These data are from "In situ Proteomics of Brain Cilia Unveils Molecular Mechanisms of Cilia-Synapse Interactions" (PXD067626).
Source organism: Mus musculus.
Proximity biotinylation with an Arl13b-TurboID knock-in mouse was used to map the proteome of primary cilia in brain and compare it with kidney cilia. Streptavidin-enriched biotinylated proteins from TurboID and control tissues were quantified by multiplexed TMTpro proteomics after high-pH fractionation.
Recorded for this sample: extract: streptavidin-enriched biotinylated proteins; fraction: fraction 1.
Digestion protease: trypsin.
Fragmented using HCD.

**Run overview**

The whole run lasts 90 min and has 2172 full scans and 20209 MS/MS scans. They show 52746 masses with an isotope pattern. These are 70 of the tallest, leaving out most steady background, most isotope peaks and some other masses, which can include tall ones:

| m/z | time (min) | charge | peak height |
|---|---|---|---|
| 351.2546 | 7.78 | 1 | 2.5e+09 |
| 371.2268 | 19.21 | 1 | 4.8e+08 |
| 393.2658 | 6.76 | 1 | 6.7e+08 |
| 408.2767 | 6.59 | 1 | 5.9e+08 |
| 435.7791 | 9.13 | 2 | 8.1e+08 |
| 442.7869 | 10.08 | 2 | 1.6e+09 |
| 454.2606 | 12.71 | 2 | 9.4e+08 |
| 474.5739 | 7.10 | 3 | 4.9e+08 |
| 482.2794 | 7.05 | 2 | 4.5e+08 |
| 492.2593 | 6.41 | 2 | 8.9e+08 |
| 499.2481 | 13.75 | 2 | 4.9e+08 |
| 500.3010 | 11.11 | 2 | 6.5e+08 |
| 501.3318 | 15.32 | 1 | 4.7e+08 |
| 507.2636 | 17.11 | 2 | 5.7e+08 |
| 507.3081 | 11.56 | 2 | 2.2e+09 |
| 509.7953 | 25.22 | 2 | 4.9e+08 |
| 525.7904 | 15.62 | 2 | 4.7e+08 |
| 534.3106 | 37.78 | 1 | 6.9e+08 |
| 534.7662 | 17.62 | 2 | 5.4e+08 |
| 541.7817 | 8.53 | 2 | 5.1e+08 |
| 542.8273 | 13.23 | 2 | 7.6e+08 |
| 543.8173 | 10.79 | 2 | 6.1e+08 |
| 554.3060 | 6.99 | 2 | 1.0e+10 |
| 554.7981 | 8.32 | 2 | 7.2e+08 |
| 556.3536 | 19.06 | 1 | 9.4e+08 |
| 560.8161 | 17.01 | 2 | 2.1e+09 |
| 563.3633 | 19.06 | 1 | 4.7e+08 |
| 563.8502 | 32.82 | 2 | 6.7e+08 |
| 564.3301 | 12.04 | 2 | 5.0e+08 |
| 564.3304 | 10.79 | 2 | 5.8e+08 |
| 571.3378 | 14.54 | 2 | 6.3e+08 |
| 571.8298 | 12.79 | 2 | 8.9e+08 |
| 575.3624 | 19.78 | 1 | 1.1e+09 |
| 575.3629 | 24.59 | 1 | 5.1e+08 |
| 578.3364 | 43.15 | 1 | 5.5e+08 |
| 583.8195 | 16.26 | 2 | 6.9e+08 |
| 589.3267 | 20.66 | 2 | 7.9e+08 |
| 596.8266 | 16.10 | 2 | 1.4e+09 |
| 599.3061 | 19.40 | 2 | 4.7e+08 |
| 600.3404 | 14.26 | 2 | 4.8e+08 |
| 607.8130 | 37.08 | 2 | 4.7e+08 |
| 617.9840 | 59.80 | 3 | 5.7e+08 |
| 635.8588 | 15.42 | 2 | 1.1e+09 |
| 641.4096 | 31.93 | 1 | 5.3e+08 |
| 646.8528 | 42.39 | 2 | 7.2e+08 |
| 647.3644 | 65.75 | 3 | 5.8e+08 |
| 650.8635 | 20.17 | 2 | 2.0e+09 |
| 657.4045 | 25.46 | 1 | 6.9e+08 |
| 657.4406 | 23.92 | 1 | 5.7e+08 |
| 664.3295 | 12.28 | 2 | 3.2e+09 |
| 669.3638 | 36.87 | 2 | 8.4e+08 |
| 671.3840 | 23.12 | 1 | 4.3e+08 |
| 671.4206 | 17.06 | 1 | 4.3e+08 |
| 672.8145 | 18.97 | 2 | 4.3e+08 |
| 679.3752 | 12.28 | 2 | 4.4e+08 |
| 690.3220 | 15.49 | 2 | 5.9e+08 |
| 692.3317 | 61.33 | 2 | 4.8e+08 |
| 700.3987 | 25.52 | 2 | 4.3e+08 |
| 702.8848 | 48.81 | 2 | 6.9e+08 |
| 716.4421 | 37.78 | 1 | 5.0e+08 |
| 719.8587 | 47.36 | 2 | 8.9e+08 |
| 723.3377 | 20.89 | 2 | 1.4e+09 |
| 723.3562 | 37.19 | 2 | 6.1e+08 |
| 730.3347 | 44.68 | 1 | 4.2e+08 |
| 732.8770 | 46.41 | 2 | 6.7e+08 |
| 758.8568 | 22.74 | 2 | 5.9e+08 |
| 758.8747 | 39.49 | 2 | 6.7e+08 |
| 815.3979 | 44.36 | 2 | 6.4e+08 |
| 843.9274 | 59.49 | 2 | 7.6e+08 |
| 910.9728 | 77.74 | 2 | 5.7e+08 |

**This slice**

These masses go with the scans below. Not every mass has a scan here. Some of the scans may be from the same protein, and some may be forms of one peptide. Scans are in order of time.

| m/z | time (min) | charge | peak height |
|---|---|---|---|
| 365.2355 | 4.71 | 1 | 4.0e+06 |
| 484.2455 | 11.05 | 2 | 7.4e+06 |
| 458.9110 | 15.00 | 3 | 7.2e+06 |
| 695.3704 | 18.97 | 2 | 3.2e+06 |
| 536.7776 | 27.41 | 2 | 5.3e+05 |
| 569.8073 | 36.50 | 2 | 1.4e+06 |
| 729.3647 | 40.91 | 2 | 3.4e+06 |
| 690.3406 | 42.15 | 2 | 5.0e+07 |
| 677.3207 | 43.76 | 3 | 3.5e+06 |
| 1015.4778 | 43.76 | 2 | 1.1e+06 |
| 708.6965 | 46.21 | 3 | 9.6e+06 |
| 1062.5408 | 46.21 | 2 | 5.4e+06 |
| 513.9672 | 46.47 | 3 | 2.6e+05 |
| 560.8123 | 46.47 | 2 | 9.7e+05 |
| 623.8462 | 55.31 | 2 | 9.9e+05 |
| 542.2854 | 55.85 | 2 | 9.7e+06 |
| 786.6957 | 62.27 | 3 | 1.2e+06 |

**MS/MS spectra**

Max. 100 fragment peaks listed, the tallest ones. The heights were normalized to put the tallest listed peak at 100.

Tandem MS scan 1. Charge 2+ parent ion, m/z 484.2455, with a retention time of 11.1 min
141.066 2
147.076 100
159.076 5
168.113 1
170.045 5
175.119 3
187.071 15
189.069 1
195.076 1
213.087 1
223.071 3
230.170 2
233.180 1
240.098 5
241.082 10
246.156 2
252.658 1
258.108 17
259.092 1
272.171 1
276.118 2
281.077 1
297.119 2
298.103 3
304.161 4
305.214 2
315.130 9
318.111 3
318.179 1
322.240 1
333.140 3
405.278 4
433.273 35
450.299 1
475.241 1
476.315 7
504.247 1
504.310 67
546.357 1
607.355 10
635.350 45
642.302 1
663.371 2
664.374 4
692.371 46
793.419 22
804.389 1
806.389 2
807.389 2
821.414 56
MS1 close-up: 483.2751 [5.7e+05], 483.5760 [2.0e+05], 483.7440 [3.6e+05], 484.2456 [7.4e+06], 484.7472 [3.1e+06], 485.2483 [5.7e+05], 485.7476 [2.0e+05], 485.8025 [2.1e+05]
Interpreted peaks: none made
Peptide candidates: none found

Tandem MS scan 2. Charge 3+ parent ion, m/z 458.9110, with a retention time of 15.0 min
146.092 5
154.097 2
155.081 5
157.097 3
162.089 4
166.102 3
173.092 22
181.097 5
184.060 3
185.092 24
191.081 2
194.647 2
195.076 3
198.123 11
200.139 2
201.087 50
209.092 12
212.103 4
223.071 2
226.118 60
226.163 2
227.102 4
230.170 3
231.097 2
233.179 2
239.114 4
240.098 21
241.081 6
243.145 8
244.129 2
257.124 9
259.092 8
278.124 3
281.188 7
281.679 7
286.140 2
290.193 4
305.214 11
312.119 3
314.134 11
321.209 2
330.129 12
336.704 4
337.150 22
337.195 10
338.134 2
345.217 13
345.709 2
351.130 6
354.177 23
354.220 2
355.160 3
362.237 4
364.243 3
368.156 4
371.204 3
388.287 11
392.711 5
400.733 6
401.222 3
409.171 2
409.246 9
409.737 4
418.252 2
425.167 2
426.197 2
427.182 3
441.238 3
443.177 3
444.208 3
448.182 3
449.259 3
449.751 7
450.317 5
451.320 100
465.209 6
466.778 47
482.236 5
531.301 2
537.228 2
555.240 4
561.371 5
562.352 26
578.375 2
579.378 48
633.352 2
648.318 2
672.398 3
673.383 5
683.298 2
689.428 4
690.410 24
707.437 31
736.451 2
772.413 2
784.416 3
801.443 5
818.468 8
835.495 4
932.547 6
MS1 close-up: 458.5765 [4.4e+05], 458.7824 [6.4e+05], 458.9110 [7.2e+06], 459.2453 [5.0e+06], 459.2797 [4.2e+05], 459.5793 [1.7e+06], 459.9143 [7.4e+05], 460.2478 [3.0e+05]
Interpreted peaks:
y1	451.320
y1^2	226.163
y2	579.378
y2^2	290.193
y3	707.437
y3^2	354.220
y4	835.495
y4^2	418.252
y5	932.547
y5^2	466.778
y6^2	531.301
b2	185.092
b3	314.134
b4	443.177
y2-H2O	561.371
y2-NH3	562.352
y2-NH3^2	281.679
y3-H2O	689.428
y3-NH3	690.410
y3-NH3^2	345.709
y4-NH3	818.468
y4-NH3^2	409.737
b4-H2O	425.167
a2	157.097
a3	286.140
internal AE-CO	173.092
internal PQ-CO	198.123
internal AE	201.087
internal EP-H2O	209.092
internal PQ	226.118
internal EP	227.102
internal EE-CO	231.097
internal EE-H2O	241.081
internal QQ	257.124
internal EE	259.092
internal AEE-H2O	312.119
internal AEE	330.129
internal EPQ-H2O	337.150
internal PQQ	354.177
internal EPQ	355.160
internal AEEP	427.182
internal PQQQ	482.236
intact tag	305.214
Peptide candidates:
1) [+42.0106]-AAEEPQQQK[+304.2071] (0.99)

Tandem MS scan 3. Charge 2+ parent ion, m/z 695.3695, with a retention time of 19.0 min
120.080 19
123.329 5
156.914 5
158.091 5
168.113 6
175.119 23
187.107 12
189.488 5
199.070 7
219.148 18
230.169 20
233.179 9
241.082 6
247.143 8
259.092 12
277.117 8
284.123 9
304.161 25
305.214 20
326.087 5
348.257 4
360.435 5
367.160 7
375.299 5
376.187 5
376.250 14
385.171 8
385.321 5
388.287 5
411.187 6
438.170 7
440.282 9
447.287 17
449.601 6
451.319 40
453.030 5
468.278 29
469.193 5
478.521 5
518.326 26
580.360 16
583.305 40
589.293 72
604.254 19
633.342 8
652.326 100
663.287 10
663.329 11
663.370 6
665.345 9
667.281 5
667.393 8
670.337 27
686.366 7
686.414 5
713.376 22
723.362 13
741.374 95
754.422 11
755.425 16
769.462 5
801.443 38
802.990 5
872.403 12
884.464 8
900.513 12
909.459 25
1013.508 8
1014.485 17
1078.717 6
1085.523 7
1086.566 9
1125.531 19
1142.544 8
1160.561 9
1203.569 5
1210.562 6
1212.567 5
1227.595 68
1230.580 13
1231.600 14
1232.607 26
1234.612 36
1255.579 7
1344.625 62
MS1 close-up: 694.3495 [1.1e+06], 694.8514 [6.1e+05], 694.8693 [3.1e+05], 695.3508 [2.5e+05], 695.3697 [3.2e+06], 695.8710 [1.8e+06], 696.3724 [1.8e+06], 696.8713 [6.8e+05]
Interpreted peaks:
y1	175.119
y2	304.161
y5	589.293
y8	872.403
y10	1014.485
b1	376.250
b2	447.287
b3	518.326
b5	686.414
b6	801.443
b7	900.513
b9	1086.566
y1-NH3	158.091
a1	348.257
parent-H2O^2	686.366
internal PAD	284.123
intact tag	305.214
Peptide candidates:
1) [+304.2071]-AAAPADVGEER (0.99)

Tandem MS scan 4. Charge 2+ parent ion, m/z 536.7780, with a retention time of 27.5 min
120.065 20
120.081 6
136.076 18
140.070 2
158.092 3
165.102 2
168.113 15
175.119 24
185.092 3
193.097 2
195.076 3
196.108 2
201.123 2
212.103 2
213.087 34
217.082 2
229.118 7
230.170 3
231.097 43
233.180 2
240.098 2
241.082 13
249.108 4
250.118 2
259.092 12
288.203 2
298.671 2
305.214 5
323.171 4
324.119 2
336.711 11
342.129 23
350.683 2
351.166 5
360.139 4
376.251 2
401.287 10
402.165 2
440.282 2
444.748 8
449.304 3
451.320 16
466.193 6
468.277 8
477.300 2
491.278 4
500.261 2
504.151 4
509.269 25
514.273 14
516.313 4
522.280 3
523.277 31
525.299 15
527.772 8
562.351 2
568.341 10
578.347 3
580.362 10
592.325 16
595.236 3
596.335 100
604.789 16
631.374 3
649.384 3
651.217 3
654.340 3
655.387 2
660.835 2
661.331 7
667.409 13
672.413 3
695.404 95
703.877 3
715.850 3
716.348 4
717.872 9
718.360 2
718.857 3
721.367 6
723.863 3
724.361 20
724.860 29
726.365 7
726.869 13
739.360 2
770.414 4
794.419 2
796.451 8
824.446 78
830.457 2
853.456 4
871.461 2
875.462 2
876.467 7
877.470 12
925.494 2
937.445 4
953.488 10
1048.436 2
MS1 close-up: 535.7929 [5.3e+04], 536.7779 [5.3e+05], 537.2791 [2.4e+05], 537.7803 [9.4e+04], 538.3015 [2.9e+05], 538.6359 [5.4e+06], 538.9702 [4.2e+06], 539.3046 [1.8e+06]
Interpreted peaks:
y1	120.065
y2	249.108
b1	468.277
b2	525.299
b3	596.335
b4	695.404
b5	824.446
b6	953.488
y2-H2O	231.097
y3-H2O	360.139
a1	440.282
a3	568.341
a4	667.409
a5	796.451
a6	925.494
parent-H2O^2	527.772
internal VE-CO	201.123
internal VE	229.118
internal EE-H2O	241.082
internal EE	259.092
Imm-Y	136.076
intact tag	305.214
Peptide candidates:
1) [+304.2071]-YGAVEET (0.98)

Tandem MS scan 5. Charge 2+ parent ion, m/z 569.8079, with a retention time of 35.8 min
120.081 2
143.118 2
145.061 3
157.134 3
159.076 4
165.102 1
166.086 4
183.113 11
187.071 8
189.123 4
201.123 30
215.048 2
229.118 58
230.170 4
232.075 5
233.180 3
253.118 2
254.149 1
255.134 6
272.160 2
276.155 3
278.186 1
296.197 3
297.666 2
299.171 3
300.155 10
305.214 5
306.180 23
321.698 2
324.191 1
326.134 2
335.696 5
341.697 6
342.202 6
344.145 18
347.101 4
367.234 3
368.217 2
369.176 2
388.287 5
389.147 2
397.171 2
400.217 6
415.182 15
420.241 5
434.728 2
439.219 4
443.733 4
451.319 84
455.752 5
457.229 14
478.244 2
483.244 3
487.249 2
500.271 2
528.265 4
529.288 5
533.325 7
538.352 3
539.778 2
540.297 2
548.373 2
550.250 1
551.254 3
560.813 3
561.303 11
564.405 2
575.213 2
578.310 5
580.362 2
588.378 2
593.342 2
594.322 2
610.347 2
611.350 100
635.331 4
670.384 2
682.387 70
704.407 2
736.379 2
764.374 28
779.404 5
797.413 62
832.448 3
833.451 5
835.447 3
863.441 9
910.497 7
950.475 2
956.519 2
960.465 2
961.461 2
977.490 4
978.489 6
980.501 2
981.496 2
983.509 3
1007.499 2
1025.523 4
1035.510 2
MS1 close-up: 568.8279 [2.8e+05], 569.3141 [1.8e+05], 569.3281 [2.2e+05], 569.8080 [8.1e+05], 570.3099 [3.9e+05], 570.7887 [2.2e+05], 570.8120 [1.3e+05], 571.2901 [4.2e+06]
Interpreted peaks:
y1	451.319
y2	611.350
y3	682.387
y4	797.413
y5	910.497
y5^2	455.752
y6	1025.523
b2	229.118
b3	342.202
b4	457.229
b5	528.265
y2-H2O	593.342
y2-NH3	594.322
y4-H2O	779.404
b3-H2O	324.191
b4-H2O	439.219
a2	201.123
a5	500.271
internal DA-CO	159.076
internal DA	187.071
internal AC[+57.0215]	232.075
internal LDA	300.155
internal DLD	344.145
internal DAC[+57.0215]	347.101
internal DLDA	415.182
intact tag	305.214
Peptide candidates:
1) LDLDAC[+57.0215]K[+304.2071] (0.99)

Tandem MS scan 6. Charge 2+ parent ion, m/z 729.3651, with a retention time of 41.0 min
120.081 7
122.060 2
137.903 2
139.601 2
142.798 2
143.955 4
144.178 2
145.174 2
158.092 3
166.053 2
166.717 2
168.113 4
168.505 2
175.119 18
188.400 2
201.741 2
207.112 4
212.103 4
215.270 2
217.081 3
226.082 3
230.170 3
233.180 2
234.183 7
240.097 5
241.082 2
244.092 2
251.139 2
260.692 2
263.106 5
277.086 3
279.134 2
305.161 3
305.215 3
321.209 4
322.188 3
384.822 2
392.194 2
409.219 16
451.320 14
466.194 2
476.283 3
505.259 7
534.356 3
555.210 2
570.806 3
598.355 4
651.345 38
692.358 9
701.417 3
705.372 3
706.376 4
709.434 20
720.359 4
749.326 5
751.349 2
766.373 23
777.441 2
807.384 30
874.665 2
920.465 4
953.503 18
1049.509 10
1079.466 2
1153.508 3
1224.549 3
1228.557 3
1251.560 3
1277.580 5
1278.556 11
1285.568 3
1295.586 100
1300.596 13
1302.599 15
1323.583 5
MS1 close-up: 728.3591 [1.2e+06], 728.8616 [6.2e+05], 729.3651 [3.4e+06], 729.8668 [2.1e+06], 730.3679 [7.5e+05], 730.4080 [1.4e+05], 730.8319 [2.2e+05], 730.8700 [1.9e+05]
Interpreted peaks:
y1	175.119
y2	322.188
y3	409.219
y5	651.345
y6	766.373
b2	476.283
b4	692.358
b5	807.384
b6	920.465
b7	1049.509
y1-NH3	158.092
y2-NH3	305.161
y3-NH3	392.194
y9-NH3	1079.466
parent-H2O^2	720.359
Imm-F	120.081
intact tag	305.215
Peptide candidates:
1) [+304.2071]-GNTDDLESFR (0.90)

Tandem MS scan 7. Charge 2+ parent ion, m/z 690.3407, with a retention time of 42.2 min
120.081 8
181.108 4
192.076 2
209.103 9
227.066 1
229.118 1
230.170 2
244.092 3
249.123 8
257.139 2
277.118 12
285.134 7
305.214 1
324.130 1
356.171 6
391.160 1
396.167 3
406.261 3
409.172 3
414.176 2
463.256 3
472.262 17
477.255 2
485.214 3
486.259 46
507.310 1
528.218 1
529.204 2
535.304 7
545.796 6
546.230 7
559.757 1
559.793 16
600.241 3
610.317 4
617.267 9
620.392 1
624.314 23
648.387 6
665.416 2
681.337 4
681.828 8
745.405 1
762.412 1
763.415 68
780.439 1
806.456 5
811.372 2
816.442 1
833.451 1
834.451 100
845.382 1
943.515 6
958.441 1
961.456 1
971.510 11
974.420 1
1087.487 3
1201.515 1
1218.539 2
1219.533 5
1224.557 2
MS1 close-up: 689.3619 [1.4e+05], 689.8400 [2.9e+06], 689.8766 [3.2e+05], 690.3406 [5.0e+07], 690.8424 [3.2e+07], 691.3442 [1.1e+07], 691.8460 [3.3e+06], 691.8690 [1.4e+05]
Interpreted peaks:
y3	409.172
y4	546.230
y5	617.267
y7	845.382
y8	974.420
b1	406.261
b2	535.304
b3	648.387
b4	763.415
b5	834.451
b6	971.510
b6^2	486.259
b7^2	559.793
b8^2	624.314
y2-H2O	244.092
y3-H2O	391.160
y4-H2O	528.218
y4-NH3	529.204
y5-NH3	600.241
b4-H2O	745.405
b5-H2O	816.442
b6-H2O^2	477.255
a2	507.310
a3	620.392
a5	806.456
a6	943.515
parent-H2O^2	681.337
parent-NH3^2	681.828
internal AH-CO	181.108
internal AH	209.103
internal LD	229.118
internal FE-CO	249.123
internal HF-CO	257.139
internal FE	277.118
internal HF	285.134
internal DAH	324.130
internal AHF	356.171
internal HFE-H2O	396.167
internal HFE	414.176
internal AHFE	485.214
Imm-F	120.081
intact tag	305.214
Peptide candidates:
1) [+304.2071]-TELDAHFEN (0.99)

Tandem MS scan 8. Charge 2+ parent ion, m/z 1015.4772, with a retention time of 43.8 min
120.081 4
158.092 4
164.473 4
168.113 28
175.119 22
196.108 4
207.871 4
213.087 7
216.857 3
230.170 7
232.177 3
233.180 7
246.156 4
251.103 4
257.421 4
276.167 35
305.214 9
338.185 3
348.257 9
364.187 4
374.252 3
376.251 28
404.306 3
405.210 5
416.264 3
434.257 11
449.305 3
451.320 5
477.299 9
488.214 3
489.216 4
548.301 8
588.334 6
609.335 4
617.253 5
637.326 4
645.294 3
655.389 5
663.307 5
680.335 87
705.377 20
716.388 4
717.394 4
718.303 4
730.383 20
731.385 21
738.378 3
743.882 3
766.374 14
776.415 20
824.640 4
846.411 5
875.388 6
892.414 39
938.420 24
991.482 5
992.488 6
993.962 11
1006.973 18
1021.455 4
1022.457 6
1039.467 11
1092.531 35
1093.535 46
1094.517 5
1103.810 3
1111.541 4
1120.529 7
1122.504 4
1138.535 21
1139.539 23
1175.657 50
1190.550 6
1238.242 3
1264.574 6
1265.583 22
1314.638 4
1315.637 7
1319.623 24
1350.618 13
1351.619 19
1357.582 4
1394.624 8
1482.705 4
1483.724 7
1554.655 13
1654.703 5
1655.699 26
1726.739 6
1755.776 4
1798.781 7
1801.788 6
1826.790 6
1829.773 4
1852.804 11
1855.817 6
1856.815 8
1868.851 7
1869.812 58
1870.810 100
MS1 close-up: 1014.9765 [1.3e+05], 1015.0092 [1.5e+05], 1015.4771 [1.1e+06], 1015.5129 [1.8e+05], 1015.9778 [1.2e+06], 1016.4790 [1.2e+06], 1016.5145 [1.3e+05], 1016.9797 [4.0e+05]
Interpreted peaks:
y1	175.119
y2	276.167
y3	405.210
y5	680.335
y7	892.414
y8	991.482
y9	1092.531
y11	1264.574
y14	1654.703
b1	376.251
b2	477.299
b3	637.326
b4	766.374
b6	938.420
b7	1039.467
b8	1138.535
b10	1350.618
b14	1855.817
y1-NH3	158.092
y5-NH3	663.307
y7-NH3	875.388
b7-H2O	1021.455
b8-H2O	1120.529
a1	348.257
a2	449.305
a3	609.335
a4	738.378
internal PDFQ	488.214
internal PDFQE	617.253
internal PDFQET	718.303
Imm-F	120.081
intact tag	305.214
y8 isotope	992.488
b7-H2O isotope	1022.457
y9 isotope	1093.535
b8 isotope	1139.539
b10 isotope	1351.619
b14 isotope	1856.815
Peptide candidates:
1) [+304.2071]-ATC[+57.0215]EGDTVPDFQETR (0.99)

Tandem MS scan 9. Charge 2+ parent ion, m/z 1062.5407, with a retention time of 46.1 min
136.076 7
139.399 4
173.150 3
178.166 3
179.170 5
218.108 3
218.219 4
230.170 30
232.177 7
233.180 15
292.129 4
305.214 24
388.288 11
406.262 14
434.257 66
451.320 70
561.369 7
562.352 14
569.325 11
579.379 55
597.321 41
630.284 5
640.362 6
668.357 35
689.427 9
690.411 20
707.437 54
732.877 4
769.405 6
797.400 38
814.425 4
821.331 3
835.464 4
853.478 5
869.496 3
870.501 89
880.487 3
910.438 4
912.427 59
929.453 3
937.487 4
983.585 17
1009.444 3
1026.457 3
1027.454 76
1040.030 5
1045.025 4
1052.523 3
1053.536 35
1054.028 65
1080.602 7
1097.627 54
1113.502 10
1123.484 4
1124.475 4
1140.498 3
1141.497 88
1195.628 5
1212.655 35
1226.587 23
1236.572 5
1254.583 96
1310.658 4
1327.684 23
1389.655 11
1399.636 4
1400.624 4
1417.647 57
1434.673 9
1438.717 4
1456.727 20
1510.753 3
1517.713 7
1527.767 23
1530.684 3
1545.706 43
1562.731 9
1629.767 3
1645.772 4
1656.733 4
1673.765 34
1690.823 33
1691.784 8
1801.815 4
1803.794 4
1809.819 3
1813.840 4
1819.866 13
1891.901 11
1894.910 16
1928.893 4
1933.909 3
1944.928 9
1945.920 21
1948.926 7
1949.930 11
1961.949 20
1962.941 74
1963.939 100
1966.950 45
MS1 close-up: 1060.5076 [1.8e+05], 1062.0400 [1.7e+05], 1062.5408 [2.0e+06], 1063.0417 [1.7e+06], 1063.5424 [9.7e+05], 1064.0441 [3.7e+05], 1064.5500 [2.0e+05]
Interpreted peaks:
y1	451.320
y2	579.379
y3	707.437
y4	870.501
y5	983.585
y6	1097.627
y7	1212.655
y8	1327.684
y9	1456.727
y10	1527.767
y11	1690.823
b1	434.257
b2	597.321
b3	668.357
b4	797.400
b5	912.427
b6	1027.454
b7	1141.497
b8	1254.583
b9	1417.647
b10	1545.706
b11	1673.765
y2-H2O	561.369
y2-NH3	562.352
y3-H2O	689.427
y3-NH3	690.411
y4-NH3	853.478
y6-NH3	1080.602
y7-NH3	1195.628
y8-NH3	1310.658
y9-H2O	1438.717
b6-H2O	1009.444
b7-H2O	1123.484
b7-NH3	1124.475
b8-H2O	1236.572
b9-H2O	1399.636
b9-NH3	1400.624
b11-NH3	1656.733
a1	406.262
a2	569.325
a3	640.362
a4	769.405
a7	1113.502
a8	1226.587
a9	1389.655
a10	1517.713
a11	1645.772
parent-H2O^2	1053.536
parent-NH3^2	1054.028
internal YQ	292.129
Imm-Y	136.076
intact tag	305.214
Peptide candidates:
1) [+304.2071]-EYAEDDNIYQQK[+304.2071] (0.99)

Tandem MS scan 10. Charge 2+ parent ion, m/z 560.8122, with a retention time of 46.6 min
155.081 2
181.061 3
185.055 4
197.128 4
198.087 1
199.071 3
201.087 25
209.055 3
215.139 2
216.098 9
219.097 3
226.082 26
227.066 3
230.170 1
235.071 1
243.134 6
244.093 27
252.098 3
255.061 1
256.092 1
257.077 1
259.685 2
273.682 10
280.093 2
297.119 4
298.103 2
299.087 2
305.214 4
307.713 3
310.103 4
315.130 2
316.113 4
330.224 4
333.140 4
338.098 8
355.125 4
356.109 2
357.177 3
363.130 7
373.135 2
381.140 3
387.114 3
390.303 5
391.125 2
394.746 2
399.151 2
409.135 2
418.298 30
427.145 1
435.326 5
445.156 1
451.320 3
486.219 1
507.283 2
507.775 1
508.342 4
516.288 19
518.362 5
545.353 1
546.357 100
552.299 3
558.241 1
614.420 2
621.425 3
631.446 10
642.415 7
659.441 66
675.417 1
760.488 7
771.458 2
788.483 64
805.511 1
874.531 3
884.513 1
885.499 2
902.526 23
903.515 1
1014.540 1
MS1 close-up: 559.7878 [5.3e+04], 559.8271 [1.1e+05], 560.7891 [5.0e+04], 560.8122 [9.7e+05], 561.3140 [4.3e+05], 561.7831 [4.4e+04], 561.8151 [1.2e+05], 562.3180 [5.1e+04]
Interpreted peaks:
y2	219.097
y3	333.140
b1	418.298
b2	546.357
b3	659.441
b4	788.483
b5	902.526
y2-H2O	201.087
y3-H2O	315.130
y3-NH3	316.113
y4-NH3	445.156
y5-NH3	558.241
b3-NH3	642.415
b4-NH3	771.458
b5-H2O	884.513
b5-NH3	885.499
b6-NH3	1014.540
a1	390.303
a2	518.362
a3	631.446
a4	760.488
a5	874.531
parent-NH3^2	552.299
internal IE-CO	215.139
internal EN-CO	216.098
internal EN-H2O	226.082
internal IE	243.134
internal EN	244.093
internal ENE-H2O	355.125
internal IEN	357.177
internal ENE	373.135
internal IENE	486.219
intact tag	305.214
Peptide candidates:
1) [+304.2071]-LQIENEA (0.98)

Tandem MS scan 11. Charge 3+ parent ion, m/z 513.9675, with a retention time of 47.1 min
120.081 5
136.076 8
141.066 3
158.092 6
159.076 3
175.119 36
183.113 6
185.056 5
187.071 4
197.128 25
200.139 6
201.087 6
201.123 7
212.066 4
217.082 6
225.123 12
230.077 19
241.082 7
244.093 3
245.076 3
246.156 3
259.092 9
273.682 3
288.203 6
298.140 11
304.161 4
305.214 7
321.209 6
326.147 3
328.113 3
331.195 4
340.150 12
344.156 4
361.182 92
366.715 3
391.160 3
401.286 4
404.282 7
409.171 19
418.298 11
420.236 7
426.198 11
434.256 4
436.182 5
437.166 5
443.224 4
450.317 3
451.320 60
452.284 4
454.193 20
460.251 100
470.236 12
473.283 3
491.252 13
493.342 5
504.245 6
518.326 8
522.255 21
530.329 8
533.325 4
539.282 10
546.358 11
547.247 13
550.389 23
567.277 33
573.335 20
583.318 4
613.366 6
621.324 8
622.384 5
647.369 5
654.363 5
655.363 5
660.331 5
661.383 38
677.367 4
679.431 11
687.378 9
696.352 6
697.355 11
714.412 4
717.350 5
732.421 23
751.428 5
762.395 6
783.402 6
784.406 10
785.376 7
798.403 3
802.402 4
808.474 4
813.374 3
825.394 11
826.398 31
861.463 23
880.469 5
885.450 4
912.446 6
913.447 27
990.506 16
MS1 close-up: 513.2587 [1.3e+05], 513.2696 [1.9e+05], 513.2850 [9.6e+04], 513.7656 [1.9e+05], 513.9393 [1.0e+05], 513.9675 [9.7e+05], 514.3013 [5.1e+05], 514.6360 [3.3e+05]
Interpreted peaks:
y1	451.320
y2	550.389
y3	679.431
y4	808.474
b1	418.298
b2	546.358
b3	661.383
b4	732.421
b5	861.463
b6	990.506
b4-H2O	714.412
intact tag	305.214
Peptide candidates:
1) [+304.2071]-LQDAEEVK[+304.2071] (0.99)

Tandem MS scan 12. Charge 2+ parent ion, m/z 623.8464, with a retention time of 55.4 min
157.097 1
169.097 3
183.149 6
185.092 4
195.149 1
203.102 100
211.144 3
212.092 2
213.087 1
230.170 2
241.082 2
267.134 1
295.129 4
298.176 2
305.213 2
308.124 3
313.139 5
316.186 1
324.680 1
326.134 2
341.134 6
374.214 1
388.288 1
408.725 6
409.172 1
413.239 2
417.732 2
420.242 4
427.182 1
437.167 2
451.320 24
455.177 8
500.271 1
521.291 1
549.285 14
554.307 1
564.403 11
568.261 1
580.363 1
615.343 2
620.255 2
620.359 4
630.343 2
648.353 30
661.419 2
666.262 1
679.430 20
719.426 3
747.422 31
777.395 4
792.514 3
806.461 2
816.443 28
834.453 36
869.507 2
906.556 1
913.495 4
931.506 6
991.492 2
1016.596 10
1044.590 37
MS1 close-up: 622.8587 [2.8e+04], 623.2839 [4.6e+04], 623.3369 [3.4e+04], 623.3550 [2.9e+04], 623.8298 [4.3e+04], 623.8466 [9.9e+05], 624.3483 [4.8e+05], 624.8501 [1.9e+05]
Interpreted peaks:
y2	203.102
y3	316.186
y4	413.239
y5	500.271
b1	420.242
b2	549.285
b3	648.353
b4	747.422
b5	834.453
b6	931.506
b7	1044.590
y2-H2O	185.092
y3-H2O	298.176
b3-H2O	630.343
b5-H2O	816.443
b6-H2O	913.495
a2	521.291
a3	620.359
a4	719.426
a5	806.461
a7	1016.596
internal PL-CO	183.149
internal PL	211.144
intact tag	305.213
Peptide candidates:
1) [+304.2071]-DEVVSPLPS (0.99)

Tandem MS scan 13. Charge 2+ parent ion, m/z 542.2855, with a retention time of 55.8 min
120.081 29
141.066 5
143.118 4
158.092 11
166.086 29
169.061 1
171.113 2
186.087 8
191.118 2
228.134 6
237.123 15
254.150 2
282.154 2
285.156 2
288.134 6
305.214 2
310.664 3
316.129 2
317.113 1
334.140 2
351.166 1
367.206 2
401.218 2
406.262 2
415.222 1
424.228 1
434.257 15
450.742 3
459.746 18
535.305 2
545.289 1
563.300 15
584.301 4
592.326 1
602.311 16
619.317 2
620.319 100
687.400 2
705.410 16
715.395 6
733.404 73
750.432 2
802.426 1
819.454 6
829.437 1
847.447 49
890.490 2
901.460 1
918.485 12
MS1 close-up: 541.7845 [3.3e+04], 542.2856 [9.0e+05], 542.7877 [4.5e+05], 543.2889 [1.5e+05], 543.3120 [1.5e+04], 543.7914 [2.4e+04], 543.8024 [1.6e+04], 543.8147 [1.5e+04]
Interpreted peaks:
y1	166.086
y2	237.123
y3	351.166
b1	434.257
b2	563.300
b3	620.319
b4	733.404
b5	847.447
b6	918.485
y3-NH3	334.140
b2-H2O	545.289
b3-H2O	602.311
b4-H2O	715.395
b5-H2O	829.437
b6-NH3	901.460
a1	406.262
a2	535.305
a3	592.326
a4	705.410
a5	819.454
a6	890.490
internal GL-CO	143.118
internal NA-CO	158.092
internal GL	171.113
internal NA	186.087
internal LN	228.134
internal GLN	285.156
Imm-F	120.081
intact tag	305.214
Peptide candidates:
1) [+304.2071]-EEGLNAF (0.99)

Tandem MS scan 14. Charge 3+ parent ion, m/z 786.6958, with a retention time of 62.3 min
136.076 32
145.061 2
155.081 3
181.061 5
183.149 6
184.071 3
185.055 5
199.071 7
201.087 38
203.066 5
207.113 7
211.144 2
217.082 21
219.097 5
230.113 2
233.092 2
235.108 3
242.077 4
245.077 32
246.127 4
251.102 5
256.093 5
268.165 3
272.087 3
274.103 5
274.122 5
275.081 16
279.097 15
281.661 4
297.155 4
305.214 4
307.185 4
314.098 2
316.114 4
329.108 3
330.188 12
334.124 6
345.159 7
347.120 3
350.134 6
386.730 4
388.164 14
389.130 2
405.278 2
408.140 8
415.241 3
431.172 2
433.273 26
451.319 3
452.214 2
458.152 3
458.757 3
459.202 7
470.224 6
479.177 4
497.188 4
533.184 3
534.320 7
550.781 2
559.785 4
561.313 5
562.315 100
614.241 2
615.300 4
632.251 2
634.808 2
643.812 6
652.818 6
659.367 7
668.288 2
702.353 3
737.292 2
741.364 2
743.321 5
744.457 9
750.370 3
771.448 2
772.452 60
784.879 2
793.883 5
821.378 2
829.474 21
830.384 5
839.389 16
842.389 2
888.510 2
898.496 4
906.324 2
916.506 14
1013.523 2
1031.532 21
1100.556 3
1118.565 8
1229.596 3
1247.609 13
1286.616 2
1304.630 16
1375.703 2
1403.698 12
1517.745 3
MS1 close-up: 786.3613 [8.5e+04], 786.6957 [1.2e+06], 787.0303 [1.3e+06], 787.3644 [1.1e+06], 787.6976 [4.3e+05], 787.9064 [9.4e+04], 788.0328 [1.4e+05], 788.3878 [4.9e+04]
Interpreted peaks:
y2	219.097
y3	334.124
y4	497.188
b1	433.273
b2	562.315
b3	659.367
b4	772.452
b5	829.474
b6	916.506
b7	1031.532
b8	1118.565
b9	1247.609
b10	1304.630
b11	1403.698
b12	1517.745
y2-H2O	201.087
y3-H2O	316.114
y4-H2O	479.177
b6-H2O	898.496
b7-H2O	1013.523
b8-H2O	1100.556
b9-H2O	1229.596
b10-H2O	1286.616
a1	405.278
a2	534.320
a4	744.457
a6	888.510
a11	1375.703
internal GS	145.061
internal PL-CO	183.149
internal SD-H2O	185.055
internal SE-H2O	199.071
internal SD	203.066
internal AY-CO	207.113
internal PL	211.144
internal SE	217.082
internal AY	235.108
internal DE	245.077
internal C[+57.0215]L-CO	246.127
internal YD-CO	251.102
internal SEG-H2O	256.093
internal PLG	268.165
internal SEG	274.103
internal C[+57.0215]L	274.122
internal NC[+57.0215]	275.081
internal YD	279.097
internal C[+57.0215]LA	345.159
internal GSDS	347.120
internal AYD	350.134
internal NC[+57.0215]L	388.164
internal DSEG	389.130
internal YDE	408.140
internal GVNC[+57.0215]	431.172
internal NC[+57.0215]LA	459.202
internal PLGSD	470.224
Imm-Y	136.076
intact tag	305.214
Peptide candidates:
1) [+304.2071]-QEPLGSDSEGVNC[+57.0215]LAYDEA (0.99)

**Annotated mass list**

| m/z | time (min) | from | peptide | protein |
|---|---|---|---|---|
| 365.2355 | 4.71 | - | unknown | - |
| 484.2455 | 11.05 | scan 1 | unknown | - |
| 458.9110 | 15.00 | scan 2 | [+42.0106]-AAEEPQQQK[+304.2071] | Otub1 |
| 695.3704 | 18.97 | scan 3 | [+304.2071]-AAAPADVGEER | Mepce |
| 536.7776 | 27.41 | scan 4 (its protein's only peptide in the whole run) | [+304.2071]-YGAVEET | Bmerb1 (rests on one peptide) |
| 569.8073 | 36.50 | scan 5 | LDLDAC[+57.0215]K[+304.2071] | Sh3glb2 |
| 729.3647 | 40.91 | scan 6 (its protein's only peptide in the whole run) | [+304.2071]-GNTDDLESFR | Zkscan16 (rests on one peptide) |
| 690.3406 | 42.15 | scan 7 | [+304.2071]-TELDAHFEN | Sh3glb2 |
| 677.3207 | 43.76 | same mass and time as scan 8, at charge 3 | [+304.2071]-ATC[+57.0215]EGDTVPDFQETR | a variant or close relative of Sh3glb2 |
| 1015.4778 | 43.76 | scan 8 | [+304.2071]-ATC[+57.0215]EGDTVPDFQETR | a variant or close relative of Sh3glb2 |
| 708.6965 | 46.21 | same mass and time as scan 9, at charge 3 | [+304.2071]-EYAEDDNIYQQK[+304.2071] | Otub1 |
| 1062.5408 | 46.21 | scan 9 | [+304.2071]-EYAEDDNIYQQK[+304.2071] | Otub1 |
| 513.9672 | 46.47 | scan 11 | [+304.2071]-LQDAEEVK[+304.2071] | Kif5c |
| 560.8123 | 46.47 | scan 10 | [+304.2071]-LQIENEA | Kif5c |
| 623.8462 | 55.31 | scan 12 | [+304.2071]-DEVVSPLPS | Mepce |
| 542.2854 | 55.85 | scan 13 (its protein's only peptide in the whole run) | [+304.2071]-EEGLNAF | Slc25a3 (rests on one peptide) |
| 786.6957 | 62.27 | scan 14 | [+304.2071]-QEPLGSDSEGVNC[+57.0215]LAYDEA | Otub1 |

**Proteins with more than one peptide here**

- Scans 2, 9 and 14: 3 peptides of Ubiquitin thioesterase OTUB1 (Otub1, Q7TQI3). These scans cover residues 2-29 and 60-71 of its 271 residues.
- Scans 3 and 12: 2 peptides of 7SK snRNA methylphosphate capping enzyme (Mepce, Q8K3A9). These scans cover residues 80-90 and 303-311 of its 666 residues.
- Scans 5, 7 and 8: 3 peptides of Endophilin-B2 (Sh3glb2, Q8R3V5) or of its close relatives.
- Scans 10 and 11: 2 peptides of Kinesin heavy chain isoform 5C (Kif5c, P28738). These scans cover residues 472-478 and 692-699 of its 956 residues.